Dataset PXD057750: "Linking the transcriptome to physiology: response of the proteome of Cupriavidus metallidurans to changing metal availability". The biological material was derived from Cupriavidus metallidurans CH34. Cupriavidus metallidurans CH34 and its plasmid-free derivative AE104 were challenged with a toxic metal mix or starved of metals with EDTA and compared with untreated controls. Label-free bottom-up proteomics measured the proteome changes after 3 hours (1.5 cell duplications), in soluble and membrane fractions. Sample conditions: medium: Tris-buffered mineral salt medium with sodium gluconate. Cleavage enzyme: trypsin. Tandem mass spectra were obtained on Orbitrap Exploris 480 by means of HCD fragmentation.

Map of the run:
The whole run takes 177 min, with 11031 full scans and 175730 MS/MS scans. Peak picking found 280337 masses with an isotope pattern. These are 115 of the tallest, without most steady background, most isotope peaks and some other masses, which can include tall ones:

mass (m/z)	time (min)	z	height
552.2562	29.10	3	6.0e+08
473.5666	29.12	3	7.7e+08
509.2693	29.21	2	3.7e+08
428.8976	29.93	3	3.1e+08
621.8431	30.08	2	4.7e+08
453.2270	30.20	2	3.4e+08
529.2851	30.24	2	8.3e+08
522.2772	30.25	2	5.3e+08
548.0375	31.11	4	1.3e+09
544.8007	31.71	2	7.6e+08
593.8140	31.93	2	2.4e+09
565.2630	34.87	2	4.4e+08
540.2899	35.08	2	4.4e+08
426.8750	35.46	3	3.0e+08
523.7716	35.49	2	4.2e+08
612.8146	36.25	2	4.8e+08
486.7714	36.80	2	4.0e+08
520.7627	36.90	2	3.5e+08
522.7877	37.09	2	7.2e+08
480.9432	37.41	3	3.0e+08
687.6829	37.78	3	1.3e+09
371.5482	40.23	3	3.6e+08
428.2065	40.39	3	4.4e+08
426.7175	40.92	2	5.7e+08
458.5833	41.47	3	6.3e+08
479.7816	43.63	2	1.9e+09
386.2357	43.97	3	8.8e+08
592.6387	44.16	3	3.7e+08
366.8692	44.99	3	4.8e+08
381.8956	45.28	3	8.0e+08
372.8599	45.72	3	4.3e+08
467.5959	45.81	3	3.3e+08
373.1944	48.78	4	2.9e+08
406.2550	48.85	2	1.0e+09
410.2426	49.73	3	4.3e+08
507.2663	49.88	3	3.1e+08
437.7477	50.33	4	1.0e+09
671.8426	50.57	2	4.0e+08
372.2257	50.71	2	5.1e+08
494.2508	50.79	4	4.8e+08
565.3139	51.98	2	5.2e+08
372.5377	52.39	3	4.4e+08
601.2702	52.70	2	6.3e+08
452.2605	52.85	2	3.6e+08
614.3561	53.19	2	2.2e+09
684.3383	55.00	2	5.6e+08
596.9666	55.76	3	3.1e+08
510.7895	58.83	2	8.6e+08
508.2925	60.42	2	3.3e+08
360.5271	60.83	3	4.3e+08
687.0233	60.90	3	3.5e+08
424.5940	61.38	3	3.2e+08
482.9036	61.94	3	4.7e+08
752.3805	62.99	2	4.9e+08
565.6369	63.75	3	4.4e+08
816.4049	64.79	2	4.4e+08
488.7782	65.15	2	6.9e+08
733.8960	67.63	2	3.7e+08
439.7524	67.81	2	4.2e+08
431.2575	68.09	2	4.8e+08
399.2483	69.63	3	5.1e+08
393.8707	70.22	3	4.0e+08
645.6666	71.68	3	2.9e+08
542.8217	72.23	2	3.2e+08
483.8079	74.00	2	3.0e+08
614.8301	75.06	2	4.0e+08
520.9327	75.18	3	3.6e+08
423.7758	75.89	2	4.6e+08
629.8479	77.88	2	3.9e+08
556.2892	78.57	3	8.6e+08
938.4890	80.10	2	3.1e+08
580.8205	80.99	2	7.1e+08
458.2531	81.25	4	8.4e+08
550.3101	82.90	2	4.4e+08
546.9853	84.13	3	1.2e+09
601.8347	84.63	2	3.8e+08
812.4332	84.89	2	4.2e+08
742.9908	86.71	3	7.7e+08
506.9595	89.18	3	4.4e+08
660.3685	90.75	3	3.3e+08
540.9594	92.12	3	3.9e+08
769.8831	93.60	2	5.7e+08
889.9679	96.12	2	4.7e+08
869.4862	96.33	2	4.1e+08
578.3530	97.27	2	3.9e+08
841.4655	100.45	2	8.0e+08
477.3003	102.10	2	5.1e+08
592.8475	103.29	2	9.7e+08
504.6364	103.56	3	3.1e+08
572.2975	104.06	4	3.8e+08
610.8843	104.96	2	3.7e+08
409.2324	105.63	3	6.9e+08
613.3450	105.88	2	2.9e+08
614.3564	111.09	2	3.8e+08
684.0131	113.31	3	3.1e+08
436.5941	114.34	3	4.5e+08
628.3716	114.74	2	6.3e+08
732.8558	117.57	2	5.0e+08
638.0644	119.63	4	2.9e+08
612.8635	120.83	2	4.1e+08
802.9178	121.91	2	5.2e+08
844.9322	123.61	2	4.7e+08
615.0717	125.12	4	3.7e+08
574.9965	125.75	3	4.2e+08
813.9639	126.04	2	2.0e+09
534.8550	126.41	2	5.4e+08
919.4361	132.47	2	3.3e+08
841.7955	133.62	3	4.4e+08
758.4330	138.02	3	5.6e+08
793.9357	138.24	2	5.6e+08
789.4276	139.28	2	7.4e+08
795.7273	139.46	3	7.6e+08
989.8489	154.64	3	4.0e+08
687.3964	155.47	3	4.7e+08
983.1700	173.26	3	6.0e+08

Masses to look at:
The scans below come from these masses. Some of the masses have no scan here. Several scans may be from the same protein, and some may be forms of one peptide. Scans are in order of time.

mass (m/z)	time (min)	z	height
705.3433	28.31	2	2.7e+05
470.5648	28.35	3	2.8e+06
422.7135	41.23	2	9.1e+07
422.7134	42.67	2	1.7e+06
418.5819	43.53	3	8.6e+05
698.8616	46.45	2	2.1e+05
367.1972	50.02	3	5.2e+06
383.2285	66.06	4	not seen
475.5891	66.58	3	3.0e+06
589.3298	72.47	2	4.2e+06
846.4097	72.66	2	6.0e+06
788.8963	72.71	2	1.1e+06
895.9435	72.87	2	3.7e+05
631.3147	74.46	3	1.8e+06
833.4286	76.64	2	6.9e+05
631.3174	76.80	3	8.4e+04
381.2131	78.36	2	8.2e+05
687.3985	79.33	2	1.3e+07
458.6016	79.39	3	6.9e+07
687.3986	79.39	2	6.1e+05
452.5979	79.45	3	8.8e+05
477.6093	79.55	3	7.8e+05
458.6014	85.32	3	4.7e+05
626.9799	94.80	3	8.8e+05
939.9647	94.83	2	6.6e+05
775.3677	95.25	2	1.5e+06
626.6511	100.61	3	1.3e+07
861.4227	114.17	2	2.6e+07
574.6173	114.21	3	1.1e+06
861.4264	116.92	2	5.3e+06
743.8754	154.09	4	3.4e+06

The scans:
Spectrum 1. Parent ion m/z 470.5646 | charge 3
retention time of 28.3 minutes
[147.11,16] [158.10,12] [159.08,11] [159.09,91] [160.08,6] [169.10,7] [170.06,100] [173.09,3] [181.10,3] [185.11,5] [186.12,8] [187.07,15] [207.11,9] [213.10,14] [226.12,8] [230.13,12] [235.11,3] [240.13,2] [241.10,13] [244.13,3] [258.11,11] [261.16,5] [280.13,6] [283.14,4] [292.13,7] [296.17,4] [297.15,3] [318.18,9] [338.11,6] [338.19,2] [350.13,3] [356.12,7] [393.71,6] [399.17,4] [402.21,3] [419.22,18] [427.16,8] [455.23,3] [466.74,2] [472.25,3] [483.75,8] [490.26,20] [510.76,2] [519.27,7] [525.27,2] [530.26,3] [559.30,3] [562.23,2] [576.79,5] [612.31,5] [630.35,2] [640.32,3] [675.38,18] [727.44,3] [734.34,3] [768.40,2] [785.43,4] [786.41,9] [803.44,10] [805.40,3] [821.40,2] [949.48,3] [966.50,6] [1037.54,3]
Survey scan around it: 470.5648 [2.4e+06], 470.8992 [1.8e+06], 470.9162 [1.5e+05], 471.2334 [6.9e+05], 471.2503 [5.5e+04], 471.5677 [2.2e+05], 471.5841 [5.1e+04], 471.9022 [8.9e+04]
Peak labels:
159.09: imm(W)
490.26: y5
419.22: y4
675.38: y6
147.11: y1
187.07: int. AD
230.13: a2
159.08: int. TG
803.44: y7
786.41: y7-NH3
318.18: y3
207.11: int. AY-CO
483.75: y8^2
519.27: y9^2
292.13: int. YQ
393.71: y7-NH3^2
966.50: y8
261.16: y2
612.31: y11^2
576.79: y10^2
785.43: y7-H2O
949.48: y8-NH3
472.25: y5-H2O
235.11: int. AY
244.13: y2-NH3
350.13: int. DAY
173.09: int. AT
1037.54: y9
510.76: y9-NH3^2
338.19: y6^2
Best hit: WADAYQK[Carbamidomethyl]ATGNK (90%)
Source protein: Phosphate-binding protein PstS (pstS, Q1LLB2)

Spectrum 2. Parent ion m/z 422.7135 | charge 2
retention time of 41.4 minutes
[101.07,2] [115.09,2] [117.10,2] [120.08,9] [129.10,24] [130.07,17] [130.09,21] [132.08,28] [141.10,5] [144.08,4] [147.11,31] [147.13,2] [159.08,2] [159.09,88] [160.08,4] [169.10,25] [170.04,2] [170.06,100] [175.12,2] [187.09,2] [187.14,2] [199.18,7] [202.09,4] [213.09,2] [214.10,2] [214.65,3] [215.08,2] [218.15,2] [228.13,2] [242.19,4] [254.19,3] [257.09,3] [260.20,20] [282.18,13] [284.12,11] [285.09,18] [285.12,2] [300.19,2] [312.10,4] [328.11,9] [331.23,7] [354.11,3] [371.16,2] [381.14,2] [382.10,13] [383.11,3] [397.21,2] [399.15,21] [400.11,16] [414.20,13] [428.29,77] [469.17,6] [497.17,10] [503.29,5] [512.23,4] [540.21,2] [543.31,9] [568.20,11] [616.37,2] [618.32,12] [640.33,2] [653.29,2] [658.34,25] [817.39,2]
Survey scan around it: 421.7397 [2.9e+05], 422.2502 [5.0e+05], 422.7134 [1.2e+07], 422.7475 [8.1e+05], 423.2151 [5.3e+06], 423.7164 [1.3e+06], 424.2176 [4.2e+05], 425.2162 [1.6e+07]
Peak labels:
159.09: imm(W)
428.29: y4
147.11: y1
658.34: y6
169.10: int. PA
129.10: y1-H2O
130.09: y1-NH3
399.15: int. DDPA
260.20: y2
282.18: int. PAI
414.20: precursor-NH3^2
284.12: int. DPA
328.11: int. DDP
543.31: y5
331.23: y3
141.10: int. PA-CO
242.19: y2-H2O
214.65: y4^2
397.21: int. DPAI
640.33: y6-H2O
213.09: int. DP
Best hit: WDDPAIK (99%)
Source protein: Phosphate-binding protein PstS (pstS, Q1LLB2)

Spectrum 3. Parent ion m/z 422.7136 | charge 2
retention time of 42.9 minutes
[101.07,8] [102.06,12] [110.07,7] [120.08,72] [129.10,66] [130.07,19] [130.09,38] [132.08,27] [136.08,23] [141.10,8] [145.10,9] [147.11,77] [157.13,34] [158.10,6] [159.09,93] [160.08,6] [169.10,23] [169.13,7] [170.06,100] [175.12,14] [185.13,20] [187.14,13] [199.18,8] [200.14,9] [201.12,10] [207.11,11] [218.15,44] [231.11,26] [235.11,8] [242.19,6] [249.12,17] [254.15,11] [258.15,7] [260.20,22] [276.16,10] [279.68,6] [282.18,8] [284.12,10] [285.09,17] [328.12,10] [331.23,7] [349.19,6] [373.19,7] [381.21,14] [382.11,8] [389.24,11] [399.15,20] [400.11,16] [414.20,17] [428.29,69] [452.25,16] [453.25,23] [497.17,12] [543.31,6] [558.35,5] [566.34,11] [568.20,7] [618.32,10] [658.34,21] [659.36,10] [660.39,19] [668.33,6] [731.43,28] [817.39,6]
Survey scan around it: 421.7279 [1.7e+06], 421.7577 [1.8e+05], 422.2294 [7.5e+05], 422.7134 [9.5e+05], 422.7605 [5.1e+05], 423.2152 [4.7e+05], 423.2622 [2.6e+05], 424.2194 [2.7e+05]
Same precursor as scan 2. Shared peaks include that scan's y1, y2, y3, y4, y5 and y6.
Peak labels:
159.09: imm(W)
147.11: y1
428.29: y4
129.10: y1-H2O
130.09: y1-NH3
260.20: y2
658.34: y6
399.15: int. DDPA
414.20: precursor-NH3^2
284.12: int. DPA
328.12: int. DDP
282.18: int. PAI
331.23: y3
543.31: y5
242.19: y2-H2O
Best hit: WDDPAIK (99%)
Source protein: Phosphate-binding protein PstS (pstS, Q1LLB2)

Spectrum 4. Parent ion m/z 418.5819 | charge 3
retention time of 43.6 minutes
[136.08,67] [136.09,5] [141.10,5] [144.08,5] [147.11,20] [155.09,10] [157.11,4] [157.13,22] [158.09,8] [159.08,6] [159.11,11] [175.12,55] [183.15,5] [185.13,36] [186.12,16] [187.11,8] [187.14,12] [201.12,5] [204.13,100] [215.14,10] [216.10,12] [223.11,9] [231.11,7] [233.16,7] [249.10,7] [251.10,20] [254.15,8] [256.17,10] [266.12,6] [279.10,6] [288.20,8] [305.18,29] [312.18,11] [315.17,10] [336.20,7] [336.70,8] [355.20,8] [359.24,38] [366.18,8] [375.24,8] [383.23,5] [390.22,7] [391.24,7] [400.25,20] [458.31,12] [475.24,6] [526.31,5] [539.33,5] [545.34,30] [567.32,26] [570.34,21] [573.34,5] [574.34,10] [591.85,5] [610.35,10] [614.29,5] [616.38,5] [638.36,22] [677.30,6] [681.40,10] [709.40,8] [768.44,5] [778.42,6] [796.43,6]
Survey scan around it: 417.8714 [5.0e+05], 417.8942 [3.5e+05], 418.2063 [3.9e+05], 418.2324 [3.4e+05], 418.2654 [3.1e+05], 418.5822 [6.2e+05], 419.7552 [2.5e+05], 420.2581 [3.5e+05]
Peak labels:
175.12: y1
359.24: y3
185.13: b2
545.34: y5
567.32: b5
638.36: b6
157.13: a2
458.31: y4
709.40: b7
158.09: y1-NH3
288.20: y2
355.20: b7^2
778.42: b8-H2O
796.43: b8
539.33: a5
616.38: y6
591.85: y11^2
157.11: y1-H2O
Best hit: ALRPEAASVAIR (99%)
Source protein: 3-keto-5-aminohexanoate cleavage protein (Rmet_0345, Q1LRJ5)

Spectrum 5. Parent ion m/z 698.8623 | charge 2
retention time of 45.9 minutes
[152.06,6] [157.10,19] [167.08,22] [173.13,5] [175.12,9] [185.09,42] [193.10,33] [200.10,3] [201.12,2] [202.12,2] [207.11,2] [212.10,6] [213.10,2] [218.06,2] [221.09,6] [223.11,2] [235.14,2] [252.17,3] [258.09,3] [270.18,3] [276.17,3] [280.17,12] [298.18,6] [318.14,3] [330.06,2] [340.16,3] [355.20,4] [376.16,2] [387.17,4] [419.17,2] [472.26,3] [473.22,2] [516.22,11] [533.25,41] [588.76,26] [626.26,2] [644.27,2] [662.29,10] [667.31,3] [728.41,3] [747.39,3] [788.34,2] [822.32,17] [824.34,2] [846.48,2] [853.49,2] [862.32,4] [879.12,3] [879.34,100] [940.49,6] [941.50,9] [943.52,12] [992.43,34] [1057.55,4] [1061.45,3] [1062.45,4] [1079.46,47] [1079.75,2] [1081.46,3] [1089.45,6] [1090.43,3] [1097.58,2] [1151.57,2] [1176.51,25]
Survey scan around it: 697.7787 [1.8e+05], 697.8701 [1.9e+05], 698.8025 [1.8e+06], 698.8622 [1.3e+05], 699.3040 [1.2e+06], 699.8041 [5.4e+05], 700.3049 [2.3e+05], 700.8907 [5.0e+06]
Peak labels:
533.25: b5-H2O
943.52: y9
175.12: y1
212.10: b2
1057.55: y10
472.26: y9^2
340.16: b3
747.39: y7
846.48: y8
Best hit: PNQNPVATADTLR (90%)
Source protein: 3-keto-5-aminohexanoate cleavage protein (Rmet_0345, Q1LRJ5)
Another precursor seems to contribute: GYPSIGC[Carbamidomethyl]EPC[Carbamidomethyl]TR, charge 2, m/z 698.80; its peaks: b2 221.09, y2 276.17, b3 318.14, y5 662.29, y6 822.32, y7 879.34, y8 992.43, y9 1079.46, y10 1176.51

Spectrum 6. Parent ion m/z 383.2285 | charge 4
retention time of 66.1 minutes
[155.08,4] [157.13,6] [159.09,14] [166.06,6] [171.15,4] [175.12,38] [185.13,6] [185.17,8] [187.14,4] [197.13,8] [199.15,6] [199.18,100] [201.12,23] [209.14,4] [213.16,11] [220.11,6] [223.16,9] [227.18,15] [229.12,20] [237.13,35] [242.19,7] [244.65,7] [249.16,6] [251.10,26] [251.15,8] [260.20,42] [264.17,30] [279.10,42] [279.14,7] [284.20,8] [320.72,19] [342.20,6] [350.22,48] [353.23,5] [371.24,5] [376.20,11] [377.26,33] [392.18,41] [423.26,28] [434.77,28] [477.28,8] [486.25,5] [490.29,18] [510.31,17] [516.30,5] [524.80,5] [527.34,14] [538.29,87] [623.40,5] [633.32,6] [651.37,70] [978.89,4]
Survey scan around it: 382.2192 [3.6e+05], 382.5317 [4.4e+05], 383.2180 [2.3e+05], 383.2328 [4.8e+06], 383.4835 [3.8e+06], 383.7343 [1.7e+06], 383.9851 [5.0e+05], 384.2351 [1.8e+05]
Peak labels:
350.22: b3
175.12: y1
237.13: b2
377.26: y6^2
264.17: y4^2
434.77: y7^2
320.72: y5^2
490.29: y8-NH3^2
510.31: y4-NH3
527.34: y4
342.20: int. DIL
623.40: y5-NH3
516.30: b5-H2O
353.23: int. PVR
209.14: a2
Best hit: VHLPSQDILPVRR (99%)
Source protein: Phosphate-binding protein PstS (pstS, Q1LLB2)

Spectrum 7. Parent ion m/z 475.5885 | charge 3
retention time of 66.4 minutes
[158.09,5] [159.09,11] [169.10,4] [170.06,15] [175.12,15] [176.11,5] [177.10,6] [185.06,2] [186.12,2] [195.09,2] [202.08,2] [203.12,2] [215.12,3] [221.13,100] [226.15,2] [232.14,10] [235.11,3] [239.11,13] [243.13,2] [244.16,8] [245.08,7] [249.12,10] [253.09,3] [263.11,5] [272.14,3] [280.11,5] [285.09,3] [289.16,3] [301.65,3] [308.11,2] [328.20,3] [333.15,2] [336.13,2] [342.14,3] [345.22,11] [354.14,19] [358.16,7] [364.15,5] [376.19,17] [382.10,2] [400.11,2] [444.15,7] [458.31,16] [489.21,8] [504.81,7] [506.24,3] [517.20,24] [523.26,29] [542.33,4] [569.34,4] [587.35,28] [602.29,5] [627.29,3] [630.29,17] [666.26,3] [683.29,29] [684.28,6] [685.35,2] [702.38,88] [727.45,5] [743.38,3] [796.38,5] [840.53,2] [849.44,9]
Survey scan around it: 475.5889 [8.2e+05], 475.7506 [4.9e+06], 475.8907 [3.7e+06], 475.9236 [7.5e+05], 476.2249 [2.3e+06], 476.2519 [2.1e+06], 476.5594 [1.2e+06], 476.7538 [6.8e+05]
Peak labels:
159.09: imm(W)
244.16: y2
504.81: y9^2
727.45: y6
542.33: y5
226.15: y2-H2O
840.53: y7
Best hit: WDDPAIK[Carbamidomethyl]ALNPK (40%)
Source protein: Phosphate-binding protein PstS (pstS, Q1LLB2), if the peptide is right

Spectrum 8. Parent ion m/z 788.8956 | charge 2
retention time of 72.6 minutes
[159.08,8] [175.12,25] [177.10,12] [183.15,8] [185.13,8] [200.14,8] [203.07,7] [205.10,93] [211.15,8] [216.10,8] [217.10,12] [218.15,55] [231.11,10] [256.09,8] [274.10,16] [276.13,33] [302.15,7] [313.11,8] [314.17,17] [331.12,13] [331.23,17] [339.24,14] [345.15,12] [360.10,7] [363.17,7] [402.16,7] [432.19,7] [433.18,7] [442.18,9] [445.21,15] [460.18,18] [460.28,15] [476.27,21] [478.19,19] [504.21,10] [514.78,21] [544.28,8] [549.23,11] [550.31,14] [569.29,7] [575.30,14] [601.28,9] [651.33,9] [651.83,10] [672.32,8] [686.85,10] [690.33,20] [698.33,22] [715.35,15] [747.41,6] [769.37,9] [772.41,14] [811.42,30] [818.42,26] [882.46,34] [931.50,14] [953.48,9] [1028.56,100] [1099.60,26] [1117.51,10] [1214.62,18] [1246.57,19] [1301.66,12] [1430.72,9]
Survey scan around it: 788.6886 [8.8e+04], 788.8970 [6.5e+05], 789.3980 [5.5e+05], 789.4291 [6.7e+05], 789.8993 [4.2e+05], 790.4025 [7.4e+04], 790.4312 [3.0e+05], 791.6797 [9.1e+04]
Peak labels:
1028.56: y9
205.10: b2
218.15: y2
276.13: b3
818.42: y7
1099.60: y10
698.33: int. PLKDDE
514.78: y9^2
690.33: y6
1246.57: b12
478.19: b5
1214.62: y11
460.18: b5-H2O
331.23: y3
314.17: int. ELA
274.10: int. ASD
715.35: y14^2
460.28: y4
550.31: y10^2
931.50: y8
339.24: int. PLK
575.30: y5
331.12: int. GASD
177.10: a2
1301.66: y12
345.15: b4-H2O
549.23: b6
686.85: y13^2
651.83: y12^2+i
1117.51: b11
651.33: y12^2
672.32: y6-H2O
211.15: int. PL
200.14: y2-H2O
185.13: int. LA
216.10: int. GAS
256.09: int. ASD-H2O
159.08: int. AS
183.15: int. PL-CO
363.17: b4
360.10: int. DDE
569.29: int. PLKDD
203.07: int. SD
Best hit: FGASDAPLKDDELAK (99%)
Source protein: Phosphate-binding protein PstS (pstS, Q1LLB2)

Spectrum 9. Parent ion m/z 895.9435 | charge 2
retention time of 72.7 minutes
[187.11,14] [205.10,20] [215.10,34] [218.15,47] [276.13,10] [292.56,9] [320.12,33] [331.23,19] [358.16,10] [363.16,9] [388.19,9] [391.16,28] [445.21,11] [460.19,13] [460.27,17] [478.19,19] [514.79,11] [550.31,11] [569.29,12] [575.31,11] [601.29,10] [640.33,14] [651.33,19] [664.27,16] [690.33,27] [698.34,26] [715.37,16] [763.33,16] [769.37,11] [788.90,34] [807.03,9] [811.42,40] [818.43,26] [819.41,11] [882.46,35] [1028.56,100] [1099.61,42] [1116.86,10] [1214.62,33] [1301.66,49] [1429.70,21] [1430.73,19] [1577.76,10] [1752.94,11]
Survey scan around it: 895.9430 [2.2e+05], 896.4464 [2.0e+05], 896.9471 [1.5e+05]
Against scan 8, the neutral mass is about 214.10 Da heavier. Shared peaks include that scan's y9, y9^2, y10, y10^2, y11, y12, y12^2 and y14^2. Shifted by that mass: that scan's b6 to 763.33 (b8 here).
Peak labels:
1028.56: y9
1301.66: y12
218.15: y2
1099.61: y10
215.10: b2
788.90: y15^2
320.12: int. DFG
1214.62: y11
391.16: int. DFGA
690.33: y6
698.34: int. PLKDDE
818.43: y7
1429.70: y14
205.10: int. FG
651.33: y12^2
331.23: y3
460.27: y4
763.33: b8
715.37: y14^2
187.11: a2
575.31: y5
550.31: y10^2
514.79: y9^2
276.13: int. FGA
358.16: int. DEL
Best hit: VDFGASDAPLKDDELAK (99%)
Source protein: Phosphate-binding protein PstS (pstS, Q1LLB2)

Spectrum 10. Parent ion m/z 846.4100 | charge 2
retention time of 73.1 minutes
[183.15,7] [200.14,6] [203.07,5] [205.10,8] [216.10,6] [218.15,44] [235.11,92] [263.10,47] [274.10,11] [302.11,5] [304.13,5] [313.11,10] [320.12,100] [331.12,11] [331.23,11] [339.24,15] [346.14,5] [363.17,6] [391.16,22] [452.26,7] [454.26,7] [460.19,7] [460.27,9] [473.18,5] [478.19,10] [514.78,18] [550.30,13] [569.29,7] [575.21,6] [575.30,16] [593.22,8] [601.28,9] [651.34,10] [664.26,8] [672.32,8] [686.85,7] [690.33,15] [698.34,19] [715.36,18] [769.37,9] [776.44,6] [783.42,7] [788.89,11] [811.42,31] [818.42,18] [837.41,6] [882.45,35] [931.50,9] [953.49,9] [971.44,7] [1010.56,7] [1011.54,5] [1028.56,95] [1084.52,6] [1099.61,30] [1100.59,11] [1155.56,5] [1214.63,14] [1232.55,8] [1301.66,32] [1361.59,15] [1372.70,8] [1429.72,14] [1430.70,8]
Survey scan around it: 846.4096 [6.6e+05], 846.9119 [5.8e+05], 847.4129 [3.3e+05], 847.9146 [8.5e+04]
Compared with scan 9, this peptide measures about 99.07 Da lighter. Recurring here: scan 9's y10, y10^2, y11, y12, y12^2, y14, y14^2 and y15^2. Moved by the same mass: scan 9's b8 to 664.26 (b7 here).
Peak labels:
320.12: b3
1028.56: y9
235.11: a2
263.10: b2
218.15: y2
1301.66: y12
1099.61: y10
391.16: b4
698.34: int. PLKDDE
715.36: y14^2
818.42: y7
514.78: y9^2
575.30: y5
339.24: int. PLK
1361.59: b13
690.33: y6
1429.72: y14
1214.63: y11
550.30: y10^2
274.10: int. ASD
331.12: int. GASD
331.23: y3
788.89: y15^2
651.34: y12^2
478.19: b5
931.50: y8
460.27: y4
664.26: b7
593.22: b6
1372.70: y13
1232.55: b12
205.10: int. FG
672.32: y6-H2O
454.26: int. PLKD
569.29: int. PLKDD
1010.56: y9-H2O
686.85: y13^2
460.19: b5-H2O
216.10: int. GAS
575.21: b6-H2O
837.41: precursor-H2O^2
200.14: y2-H2O
363.17: a4
302.11: b3-H2O
1011.54: y9-NH3
203.07: int. SD
473.18: int. DDEL
Best hit: DFGASDAPLKDDELAK (99%)
Source protein: Phosphate-binding protein PstS (pstS, Q1LLB2)

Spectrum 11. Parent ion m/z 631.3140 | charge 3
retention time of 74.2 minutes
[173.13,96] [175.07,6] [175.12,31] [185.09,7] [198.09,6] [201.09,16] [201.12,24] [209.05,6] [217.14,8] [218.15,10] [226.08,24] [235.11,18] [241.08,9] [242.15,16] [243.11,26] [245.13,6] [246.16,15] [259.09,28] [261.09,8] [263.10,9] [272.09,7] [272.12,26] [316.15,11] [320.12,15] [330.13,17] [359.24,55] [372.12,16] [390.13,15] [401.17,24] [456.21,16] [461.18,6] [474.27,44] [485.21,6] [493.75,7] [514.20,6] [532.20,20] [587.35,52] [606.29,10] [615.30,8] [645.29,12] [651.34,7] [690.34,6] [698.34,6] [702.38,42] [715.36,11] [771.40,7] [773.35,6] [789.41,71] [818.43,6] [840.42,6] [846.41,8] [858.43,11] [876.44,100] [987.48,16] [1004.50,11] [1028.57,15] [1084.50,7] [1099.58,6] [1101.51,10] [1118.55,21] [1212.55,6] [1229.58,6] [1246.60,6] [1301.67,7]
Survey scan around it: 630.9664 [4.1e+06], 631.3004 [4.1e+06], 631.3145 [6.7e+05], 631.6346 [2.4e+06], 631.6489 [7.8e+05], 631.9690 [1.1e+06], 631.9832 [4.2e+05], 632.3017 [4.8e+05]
Relative to scan 9, this peptide measures about 101.05 Da heavier. Shared peaks include scan 9's y2, y6, y7, y9, y12, y12^2 and y14^2. Moved by the same mass: scan 9's b2 to 316.15 (b3 here).
Peak labels:
173.13: a2
201.12: b2
1028.57: y9
715.36: y14^2
316.15: b3
218.15: y2
846.41: y16^2
1301.67: y12
651.34: y12^2
818.43: y7
690.34: y6
1099.58: y10
Best hit: TVDFGASDAPLKDDELAK (99%)
Source protein: Phosphate-binding protein PstS (pstS, Q1LLB2)
Another precursor seems to contribute: AAEEMLQNQSSDLDLAR, charge 3, m/z 630.97; its peaks: y1 175.12, y2 246.16, b3 272.12, y3 359.24, b4 401.17, y4 474.27, y5 587.35, b6 645.29, y6 702.38, b7 773.35, y7 789.41, y8 876.44, y9 1004.50, y10 1118.55, y11 1246.60

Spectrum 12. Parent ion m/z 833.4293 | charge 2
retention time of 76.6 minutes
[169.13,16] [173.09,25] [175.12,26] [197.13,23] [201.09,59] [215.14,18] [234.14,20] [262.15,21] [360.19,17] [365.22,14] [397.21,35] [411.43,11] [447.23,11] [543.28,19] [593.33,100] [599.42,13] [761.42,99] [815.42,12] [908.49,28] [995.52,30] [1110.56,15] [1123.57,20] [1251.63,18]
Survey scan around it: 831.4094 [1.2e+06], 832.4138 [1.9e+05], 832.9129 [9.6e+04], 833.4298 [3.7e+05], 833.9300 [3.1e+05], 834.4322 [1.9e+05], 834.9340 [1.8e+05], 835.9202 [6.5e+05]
Peak labels:
593.33: y5
761.42: y7
201.09: b2
397.21: y3
995.52: y9
908.49: y8
173.09: a2
197.13: int. PV
1123.57: y11
234.14: y2
543.28: b6
1251.63: y13
215.14: int. IT
360.19: int. PVY
169.13: int. PV-CO
447.23: int. PVYS
Best hit: AEITGAGASFPAPVYSK (99%)
Source protein: Phosphate-binding protein PstS (pstS, Q1LLB2)

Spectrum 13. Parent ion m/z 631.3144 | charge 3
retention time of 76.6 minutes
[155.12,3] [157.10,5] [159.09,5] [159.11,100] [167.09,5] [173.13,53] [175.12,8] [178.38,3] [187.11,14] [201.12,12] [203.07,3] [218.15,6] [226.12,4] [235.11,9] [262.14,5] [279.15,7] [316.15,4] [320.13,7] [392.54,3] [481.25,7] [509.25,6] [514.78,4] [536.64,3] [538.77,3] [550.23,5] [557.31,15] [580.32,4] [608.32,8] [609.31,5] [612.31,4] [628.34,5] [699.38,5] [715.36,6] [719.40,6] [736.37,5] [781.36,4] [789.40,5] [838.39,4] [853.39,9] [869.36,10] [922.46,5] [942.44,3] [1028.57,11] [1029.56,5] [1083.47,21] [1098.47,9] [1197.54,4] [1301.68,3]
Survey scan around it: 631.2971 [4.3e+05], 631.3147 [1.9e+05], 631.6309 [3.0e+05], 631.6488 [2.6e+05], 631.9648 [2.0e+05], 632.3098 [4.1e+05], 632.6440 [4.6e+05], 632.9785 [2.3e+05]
The same precursor as scan 11, but 2 min later. Recurring here: scan 11's b2, b3, y2, y9, y12 and y14^2.
Peak labels:
173.13: a2
201.12: b2
1028.57: y9
279.15: y5-H2O^2
320.13: int. DFG
218.15: y2
715.36: y14^2
514.78: y9^2
316.15: b3
781.36: b15^2
1301.68: y12
Best hit: TVDFGASDAPLKDDELAK (90%)
Source protein: Phosphate-binding protein PstS (pstS, Q1LLB2)

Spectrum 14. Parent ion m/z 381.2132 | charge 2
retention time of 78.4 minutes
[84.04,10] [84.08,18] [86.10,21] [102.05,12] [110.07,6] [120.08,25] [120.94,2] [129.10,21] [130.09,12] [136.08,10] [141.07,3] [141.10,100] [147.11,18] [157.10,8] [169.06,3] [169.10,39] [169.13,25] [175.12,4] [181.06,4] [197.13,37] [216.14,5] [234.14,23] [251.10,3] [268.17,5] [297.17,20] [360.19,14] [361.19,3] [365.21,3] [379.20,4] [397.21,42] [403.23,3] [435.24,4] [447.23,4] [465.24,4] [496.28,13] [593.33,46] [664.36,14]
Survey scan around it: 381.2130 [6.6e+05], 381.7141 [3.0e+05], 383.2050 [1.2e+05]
Relative to scan 12, the neutral mass is about 904.43 Da lighter. Recurring here: that scan's y2, y3 and y5.
Peak labels:
141.10: a2
593.33: y5
397.21: y3
169.10: b2
197.13: int. PV
169.13: int. PV-CO
234.14: y2
129.10: y1-H2O
297.17: y5^2
84.08: imm(K-NH3)
147.11: y1
360.19: int. PVY
664.36: y6
496.28: y4
130.09: y1-NH3
136.08: imm(Y)
268.17: int. APV
216.14: y2-H2O
379.20: y3-H2O
251.10: int. YS
365.21: b4
Best hit: PAPVYSK (99%)
Source protein: Phosphate-binding protein PstS (pstS, Q1LLB2)

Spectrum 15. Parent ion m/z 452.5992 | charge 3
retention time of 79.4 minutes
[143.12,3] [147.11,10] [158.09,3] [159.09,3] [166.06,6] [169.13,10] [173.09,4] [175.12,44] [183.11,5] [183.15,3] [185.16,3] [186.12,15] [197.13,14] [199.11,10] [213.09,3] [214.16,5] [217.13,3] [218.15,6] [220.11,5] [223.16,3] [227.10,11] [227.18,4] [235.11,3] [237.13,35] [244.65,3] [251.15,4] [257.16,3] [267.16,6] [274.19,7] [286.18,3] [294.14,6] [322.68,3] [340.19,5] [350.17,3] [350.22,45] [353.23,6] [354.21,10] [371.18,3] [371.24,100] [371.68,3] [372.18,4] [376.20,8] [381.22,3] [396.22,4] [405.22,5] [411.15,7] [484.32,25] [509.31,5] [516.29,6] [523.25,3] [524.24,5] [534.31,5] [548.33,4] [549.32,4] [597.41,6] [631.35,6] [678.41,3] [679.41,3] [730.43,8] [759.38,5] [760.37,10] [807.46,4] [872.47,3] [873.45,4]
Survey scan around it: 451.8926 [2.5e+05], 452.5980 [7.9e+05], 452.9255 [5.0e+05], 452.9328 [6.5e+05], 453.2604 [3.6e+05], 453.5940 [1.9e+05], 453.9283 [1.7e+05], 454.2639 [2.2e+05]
Compared with scan 6, this peptide measures about 174.11 Da lighter. The peaks in common include scan 6's b2, b3 and y1.
Peak labels:
371.24: y3
350.22: b3
175.12: y1
237.13: b2
484.32: y4
186.12: y3^2
197.13: int. PV
354.21: y3-NH3
169.13: int. PV-CO
274.19: y2
516.29: b5-H2O
353.23: y3-H2O
597.41: y5
534.31: b5
759.38: b7
251.15: int. HL
227.18: int. IL
371.68: b7-NH3^2
223.16: int. HL-CO
158.09: y1-NH3
257.16: y2-NH3
523.25: int. PSQD[Dehydrated]I
322.68: b6-H2O^2
872.47: b8
Best hit: VHLPSQD[Dehydrated]ILPVR (55%) / VHLPS[Dehydrated]QDILPVR (30%)
Source protein: Phosphate-binding protein PstS (pstS, Q1LLB2)

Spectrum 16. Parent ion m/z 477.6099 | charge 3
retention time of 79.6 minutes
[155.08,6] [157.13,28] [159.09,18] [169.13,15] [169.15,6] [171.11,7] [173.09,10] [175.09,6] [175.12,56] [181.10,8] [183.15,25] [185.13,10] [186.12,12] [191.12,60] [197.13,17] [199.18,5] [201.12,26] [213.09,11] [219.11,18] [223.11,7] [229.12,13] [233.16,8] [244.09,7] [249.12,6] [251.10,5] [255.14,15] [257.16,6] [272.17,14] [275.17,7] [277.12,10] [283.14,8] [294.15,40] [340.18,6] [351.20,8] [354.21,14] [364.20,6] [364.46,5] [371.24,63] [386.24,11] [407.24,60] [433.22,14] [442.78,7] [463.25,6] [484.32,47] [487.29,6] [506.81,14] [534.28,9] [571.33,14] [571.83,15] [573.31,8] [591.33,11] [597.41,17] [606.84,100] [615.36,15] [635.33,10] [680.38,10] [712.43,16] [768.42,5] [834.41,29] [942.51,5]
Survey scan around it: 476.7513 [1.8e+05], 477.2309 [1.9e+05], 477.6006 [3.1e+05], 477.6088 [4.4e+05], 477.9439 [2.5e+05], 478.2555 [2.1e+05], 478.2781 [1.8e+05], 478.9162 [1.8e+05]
Peak labels:
371.24: y3
407.24: b3
175.12: y1
484.32: y4
294.15: b2
834.41: b7
597.41: y5
712.43: y6
354.21: y3-NH3
186.12: y3^2
591.33: b5
573.31: b5-H2O
257.16: y2-NH3
Best hit: [Carbamidomethyl]-VHLPSQDILPVR (55%) / VH[Carbamidomethyl]LPSQDILPVR (20%)
Source protein: Phosphate-binding protein PstS (pstS, Q1LLB2), if the peptide is right

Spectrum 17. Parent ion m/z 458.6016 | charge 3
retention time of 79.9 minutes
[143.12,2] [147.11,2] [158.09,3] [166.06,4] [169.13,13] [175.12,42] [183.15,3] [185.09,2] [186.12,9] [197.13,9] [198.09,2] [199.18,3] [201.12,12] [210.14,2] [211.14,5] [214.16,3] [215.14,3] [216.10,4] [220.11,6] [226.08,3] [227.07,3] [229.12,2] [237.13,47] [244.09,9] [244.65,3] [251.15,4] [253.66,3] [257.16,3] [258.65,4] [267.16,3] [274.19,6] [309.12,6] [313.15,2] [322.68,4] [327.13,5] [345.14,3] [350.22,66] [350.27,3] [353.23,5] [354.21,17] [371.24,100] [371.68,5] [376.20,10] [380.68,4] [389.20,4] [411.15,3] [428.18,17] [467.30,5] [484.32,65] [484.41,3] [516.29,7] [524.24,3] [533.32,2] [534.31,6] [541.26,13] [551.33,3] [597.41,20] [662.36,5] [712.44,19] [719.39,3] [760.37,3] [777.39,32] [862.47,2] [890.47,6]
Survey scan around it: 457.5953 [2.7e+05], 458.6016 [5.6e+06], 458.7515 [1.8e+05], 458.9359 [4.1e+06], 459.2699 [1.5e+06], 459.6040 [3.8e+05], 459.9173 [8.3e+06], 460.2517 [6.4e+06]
Relative to scan 6, this peptide measures about 156.10 Da lighter. The peaks in common include that scan's b2, b3 and y1. Moved by the same mass, divided by the ion's charge: scan 6's y4 to 371.24 (y3 here), y4^2 to 186.12 (y3^2 here).
Peak labels:
371.24: y3
350.22: b3
484.32: y4
237.13: b2
175.12: y1
777.39: b7
597.41: y5
712.44: y6
354.21: y3-NH3
428.18: int. PSQD
169.13: int. PV-CO
541.26: int. PSQDI
201.12: int. DI-CO
197.13: int. PV
186.12: y3^2
244.09: int. QD
516.29: b5-H2O
274.19: y2
534.31: b5
890.47: b8
467.30: y4-NH3
211.14: int. LP
353.23: y3-H2O
662.36: b6
258.65: b5-H2O^2
322.68: b6-H2O^2
251.15: int. HL
380.68: b7-NH3^2
389.20: b7^2
216.10: int. SQ
158.09: y1-NH3
760.37: b7-NH3
257.16: y2-NH3
183.15: int. LP-CO
229.12: int. DI
313.15: int. PSQ
185.09: int. PS
862.47: a8
198.09: int. SQ-H2O
Best hit: VHLPSQDILPVR (99%)
Source protein: Phosphate-binding protein PstS (pstS, Q1LLB2)

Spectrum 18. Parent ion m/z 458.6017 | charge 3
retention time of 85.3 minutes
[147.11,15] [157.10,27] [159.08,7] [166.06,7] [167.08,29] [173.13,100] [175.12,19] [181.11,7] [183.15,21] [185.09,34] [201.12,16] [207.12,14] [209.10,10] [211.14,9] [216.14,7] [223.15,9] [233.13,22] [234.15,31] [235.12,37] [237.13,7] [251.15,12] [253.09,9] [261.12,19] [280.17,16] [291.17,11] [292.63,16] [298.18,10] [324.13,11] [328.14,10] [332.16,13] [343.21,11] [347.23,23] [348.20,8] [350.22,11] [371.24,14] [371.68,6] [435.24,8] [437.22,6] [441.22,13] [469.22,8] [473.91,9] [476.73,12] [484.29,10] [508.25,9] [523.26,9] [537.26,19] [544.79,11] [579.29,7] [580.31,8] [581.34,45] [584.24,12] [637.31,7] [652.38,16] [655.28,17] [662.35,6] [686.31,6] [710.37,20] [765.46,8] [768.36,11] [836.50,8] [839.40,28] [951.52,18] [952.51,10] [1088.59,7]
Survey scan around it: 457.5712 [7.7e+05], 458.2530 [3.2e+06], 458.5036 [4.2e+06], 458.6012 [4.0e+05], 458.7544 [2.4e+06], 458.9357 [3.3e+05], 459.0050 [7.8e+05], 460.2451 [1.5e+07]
Same precursor as scan 17, but 5 min later. Shared peaks include scan 17's b2, b3, b6, y1 and y3.
Peak labels:
175.12: y1
371.24: y3
350.22: b3
348.20: y6-NH3^2
237.13: b2
662.35: b6
Best hit: VHLPSQDILPVR (90%)
Source protein: Phosphate-binding protein PstS (pstS, Q1LLB2)
Another precursor seems to contribute: LPSLPYAHDALAPHISK, charge 4, m/z 458.25; its peaks: y1 147.11, b2 211.14, y2 234.15, b3 298.18, y3 347.23, y4 484.29, y5 581.34, y6 652.38, y7 765.46, y8 836.50, y9 951.52, y10 1088.59

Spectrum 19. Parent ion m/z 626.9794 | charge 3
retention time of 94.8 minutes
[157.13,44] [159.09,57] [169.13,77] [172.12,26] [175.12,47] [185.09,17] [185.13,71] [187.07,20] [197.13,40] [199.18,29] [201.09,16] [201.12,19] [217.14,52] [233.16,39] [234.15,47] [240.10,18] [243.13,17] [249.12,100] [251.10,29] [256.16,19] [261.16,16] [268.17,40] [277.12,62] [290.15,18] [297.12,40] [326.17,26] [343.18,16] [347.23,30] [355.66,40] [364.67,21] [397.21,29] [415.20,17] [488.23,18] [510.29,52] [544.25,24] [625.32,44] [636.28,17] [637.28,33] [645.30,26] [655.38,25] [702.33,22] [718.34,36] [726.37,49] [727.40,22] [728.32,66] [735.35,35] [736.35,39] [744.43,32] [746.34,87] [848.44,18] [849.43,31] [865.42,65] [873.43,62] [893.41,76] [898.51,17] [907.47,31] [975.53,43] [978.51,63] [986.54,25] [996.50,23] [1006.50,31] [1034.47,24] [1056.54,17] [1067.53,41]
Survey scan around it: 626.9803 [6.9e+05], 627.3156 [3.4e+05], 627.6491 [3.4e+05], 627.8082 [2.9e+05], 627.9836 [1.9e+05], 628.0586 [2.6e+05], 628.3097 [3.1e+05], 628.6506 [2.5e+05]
Peak labels:
746.34: b8
893.41: b9
728.32: b8-H2O
865.42: a9
873.43: y7
510.29: y4
726.37: y6
234.15: y2
625.32: y5
1006.50: b10
347.23: y3
645.30: b7
986.54: y8
544.25: b6
364.67: b8-H2O^2
343.18: b3
Best hit: RADGSGTTFIFTN[Deamidated]YLSK (99%)
Source protein: Phosphate-binding protein PstS (pstS, Q1LLB2)

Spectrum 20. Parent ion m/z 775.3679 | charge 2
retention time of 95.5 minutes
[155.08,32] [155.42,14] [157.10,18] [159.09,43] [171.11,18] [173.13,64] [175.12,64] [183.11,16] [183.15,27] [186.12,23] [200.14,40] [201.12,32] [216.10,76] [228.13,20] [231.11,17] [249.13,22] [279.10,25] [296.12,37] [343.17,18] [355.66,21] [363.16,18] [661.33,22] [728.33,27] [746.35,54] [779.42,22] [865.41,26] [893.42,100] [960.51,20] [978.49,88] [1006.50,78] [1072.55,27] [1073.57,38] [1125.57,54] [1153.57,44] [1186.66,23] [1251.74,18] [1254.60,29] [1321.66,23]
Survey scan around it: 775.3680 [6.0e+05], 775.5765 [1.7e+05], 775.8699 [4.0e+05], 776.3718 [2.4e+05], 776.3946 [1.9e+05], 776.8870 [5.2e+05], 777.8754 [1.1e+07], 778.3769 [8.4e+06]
Compared with scan 19, the neutral mass is about 329.20 Da lighter. Recurring here: scan 19's b3, b8, b9 and b10. Moved by the same mass: scan 19's y5 to 296.12 (y2 here).
Peak labels:
893.42: b9
1006.50: b10
746.35: b8
1125.57: a11
1153.57: b11
296.12: y2
1254.60: b12
728.33: b8-H2O
279.10: y2-NH3
343.17: b3
Best hit: RADGSGTTFIFTNY (85%) / RADGSTGTFIFTNY (5%)
Source protein: Phosphate-binding protein PstS (pstS, Q1LLB2)

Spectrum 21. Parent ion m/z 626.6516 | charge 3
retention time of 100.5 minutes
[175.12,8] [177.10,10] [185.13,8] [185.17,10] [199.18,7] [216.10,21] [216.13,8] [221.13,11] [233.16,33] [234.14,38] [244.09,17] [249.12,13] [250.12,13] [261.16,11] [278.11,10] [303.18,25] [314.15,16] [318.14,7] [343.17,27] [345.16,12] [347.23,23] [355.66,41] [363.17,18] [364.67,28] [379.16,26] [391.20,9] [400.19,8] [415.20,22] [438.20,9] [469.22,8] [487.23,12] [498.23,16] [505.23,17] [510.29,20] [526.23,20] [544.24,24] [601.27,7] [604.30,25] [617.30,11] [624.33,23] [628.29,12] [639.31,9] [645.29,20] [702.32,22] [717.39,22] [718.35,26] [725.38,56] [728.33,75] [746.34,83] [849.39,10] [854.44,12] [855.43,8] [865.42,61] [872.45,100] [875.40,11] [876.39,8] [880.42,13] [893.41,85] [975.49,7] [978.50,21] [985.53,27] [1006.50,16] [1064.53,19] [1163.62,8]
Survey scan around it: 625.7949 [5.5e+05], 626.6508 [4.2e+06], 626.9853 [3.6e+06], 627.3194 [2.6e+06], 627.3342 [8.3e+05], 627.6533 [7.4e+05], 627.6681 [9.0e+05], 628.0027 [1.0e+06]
Relative to scan 19, the neutral mass is about 0.98 Da lighter. Shared peaks include scan 19's b3, b7, b8, b9, b10, y2, y3 and y4. Shifted by that mass: scan 19's y5 to 624.33, y6 to 725.38, y7 to 872.45, y8 to 985.53.
Peak labels:
872.45: y7
893.41: b9
746.34: b8
728.33: b8-H2O
865.42: a9
725.38: y6
234.14: y2
233.16: int. FI-CO
364.67: b8-H2O^2
343.17: b3
985.53: y8
718.35: a8
379.16: int. TNY
347.23: y3
624.33: y5
978.50: a10
216.10: int. TN
510.29: y4
645.29: b7
526.23: b6-H2O
363.17: int. FTN
244.09: int. ADG
314.15: b7-H2O^2
1006.50: b10
249.12: int. TF
250.12: int. NY-CO
345.16: int. FTN-H2O
854.44: y7-H2O
487.23: b5
875.40: b9-H2O
261.16: int. FI
617.30: a7
221.13: int. TF-CO
278.11: int. NY
391.20: int. NYL
438.20: b9-H2O^2
855.43: y7-NH3
876.39: b9-NH3
216.13: y2-H2O
469.22: b5-H2O
400.19: b4
Best hit: RADGSGTTFIFTNYLSK (99%)
Source protein: Phosphate-binding protein PstS (pstS, Q1LLB2)

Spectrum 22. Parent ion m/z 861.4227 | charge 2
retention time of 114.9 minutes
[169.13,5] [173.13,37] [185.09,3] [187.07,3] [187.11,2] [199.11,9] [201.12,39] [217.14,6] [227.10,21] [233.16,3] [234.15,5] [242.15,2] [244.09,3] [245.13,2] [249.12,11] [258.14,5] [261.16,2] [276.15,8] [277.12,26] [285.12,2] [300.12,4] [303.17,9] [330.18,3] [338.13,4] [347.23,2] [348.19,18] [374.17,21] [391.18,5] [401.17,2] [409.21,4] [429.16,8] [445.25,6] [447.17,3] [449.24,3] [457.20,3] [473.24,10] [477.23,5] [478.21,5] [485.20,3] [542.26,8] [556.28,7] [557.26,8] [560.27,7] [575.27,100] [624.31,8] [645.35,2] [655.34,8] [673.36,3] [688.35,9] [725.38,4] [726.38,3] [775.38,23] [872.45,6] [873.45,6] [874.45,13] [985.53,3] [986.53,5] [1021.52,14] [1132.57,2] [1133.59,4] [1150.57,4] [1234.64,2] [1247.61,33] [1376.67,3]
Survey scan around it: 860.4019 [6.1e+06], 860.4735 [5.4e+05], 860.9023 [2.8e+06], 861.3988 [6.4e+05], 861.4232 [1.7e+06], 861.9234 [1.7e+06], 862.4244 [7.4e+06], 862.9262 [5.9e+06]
Relative to scan 21, this peptide measures about 156.10 Da lighter. Recurring here: scan 21's y2, y3, y6, y7 and y8. Shifted by that mass: that scan's b3 to 187.07 (b2 here), b4 to 244.09 (b3 here).
Peak labels:
873.45: y7+i
872.45: y7
234.15: y2
725.38: y6
187.07: b2
985.53: y8
244.09: b3
347.23: y3
Best hit: ADGSGTTFIFTNYLSK (90%)
Source protein: Phosphate-binding protein PstS (pstS, Q1LLB2)

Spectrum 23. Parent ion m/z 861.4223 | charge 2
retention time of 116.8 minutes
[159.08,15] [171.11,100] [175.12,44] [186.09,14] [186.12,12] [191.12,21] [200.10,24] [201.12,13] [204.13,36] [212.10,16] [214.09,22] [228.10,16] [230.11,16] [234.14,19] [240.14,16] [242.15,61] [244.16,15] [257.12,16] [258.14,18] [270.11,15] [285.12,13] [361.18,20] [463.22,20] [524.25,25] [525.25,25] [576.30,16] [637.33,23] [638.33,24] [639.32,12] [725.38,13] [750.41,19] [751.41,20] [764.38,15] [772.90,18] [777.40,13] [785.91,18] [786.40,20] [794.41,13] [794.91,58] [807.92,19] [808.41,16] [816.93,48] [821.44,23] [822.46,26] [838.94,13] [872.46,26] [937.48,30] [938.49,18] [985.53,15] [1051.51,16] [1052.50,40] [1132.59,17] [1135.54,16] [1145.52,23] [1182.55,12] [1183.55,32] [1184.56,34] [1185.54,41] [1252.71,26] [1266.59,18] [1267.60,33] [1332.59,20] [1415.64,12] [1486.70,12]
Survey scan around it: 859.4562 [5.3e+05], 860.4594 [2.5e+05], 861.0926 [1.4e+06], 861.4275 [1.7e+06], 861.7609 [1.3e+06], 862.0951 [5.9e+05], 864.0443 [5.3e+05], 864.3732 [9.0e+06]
Same precursor as scan 22, but 2 min later. The peaks in common include that scan's y2, y6, y7 and y8.
Peak labels:
872.46: y7
234.14: y2
1132.59: y9
159.08: a2
985.53: y8
725.38: y6
Best hit: ADGSGTTFIFTNYLSK (90%)
Source protein: Phosphate-binding protein PstS (pstS, Q1LLB2)

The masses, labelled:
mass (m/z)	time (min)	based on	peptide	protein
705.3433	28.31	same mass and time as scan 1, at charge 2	WADAYQK[Carbamidomethyl]ATGNK	pstS
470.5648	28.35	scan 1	WADAYQK[Carbamidomethyl]ATGNK	pstS
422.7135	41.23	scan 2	WDDPAIK	pstS
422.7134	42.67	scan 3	WDDPAIK	pstS
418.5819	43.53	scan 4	ALRPEAASVAIR	3-keto-5-aminohexanoate cleavage protein (Q1LRJ5)
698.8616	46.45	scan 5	PNQNPVATADTLR	3-keto-5-aminohexanoate cleavage protein (Q1LRJ5)
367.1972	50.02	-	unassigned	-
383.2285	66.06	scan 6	VHLPSQDILPVRR	pstS
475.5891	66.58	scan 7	WDDPAIK[Carbamidomethyl]ALNPK (only a guess)	pstS, if the peptide is right
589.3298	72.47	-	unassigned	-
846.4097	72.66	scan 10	DFGASDAPLKDDELAK	pstS
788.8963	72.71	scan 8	FGASDAPLKDDELAK	pstS
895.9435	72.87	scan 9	VDFGASDAPLKDDELAK	pstS
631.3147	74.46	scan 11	TVDFGASDAPLKDDELAK	pstS
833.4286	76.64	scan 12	AEITGAGASFPAPVYSK	pstS
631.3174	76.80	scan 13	TVDFGASDAPLKDDELAK	pstS
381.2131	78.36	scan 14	PAPVYSK	pstS
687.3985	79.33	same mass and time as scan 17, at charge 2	VHLPSQDILPVR	pstS
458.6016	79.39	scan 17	VHLPSQDILPVR	pstS
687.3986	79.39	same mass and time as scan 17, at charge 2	VHLPSQDILPVR	pstS
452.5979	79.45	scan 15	VHLPSQD[Dehydrated]ILPVR (site uncertain)	pstS
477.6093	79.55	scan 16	[Carbamidomethyl]-VHLPSQDILPVR (uncertain)	pstS, if the peptide is right
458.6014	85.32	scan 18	VHLPSQDILPVR	pstS
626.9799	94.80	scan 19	RADGSGTTFIFTN[Deamidated]YLSK	pstS
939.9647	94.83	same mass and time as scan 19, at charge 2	RADGSGTTFIFTN[Deamidated]YLSK	pstS
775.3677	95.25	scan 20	RADGSGTTFIFTNY	pstS
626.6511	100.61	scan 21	RADGSGTTFIFTNYLSK	pstS
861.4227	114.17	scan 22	ADGSGTTFIFTNYLSK	pstS
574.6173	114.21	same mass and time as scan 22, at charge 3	ADGSGTTFIFTNYLSK	pstS
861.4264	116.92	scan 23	ADGSGTTFIFTNYLSK	pstS
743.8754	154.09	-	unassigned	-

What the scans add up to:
- Scans 1, 2, 3, 6, 8, 9, 10, 11, 12, 13, 14, 15, 17, 18, 19, 20, 21, 22 and 23: 13 peptides of Phosphate-binding protein PstS (pstS, Q1LLB2). These scans cover residues 23-51, 70-87, 132-138 and 144-172 of its 343 residues. Scans 7 and 16 may belong here too.
- Scans 4 and 5: 2 peptides of 3-keto-5-aminohexanoate cleavage protein (Rmet_0345, Q1LRJ5). These scans cover residues 2-14 and 114-125 of its 289 residues.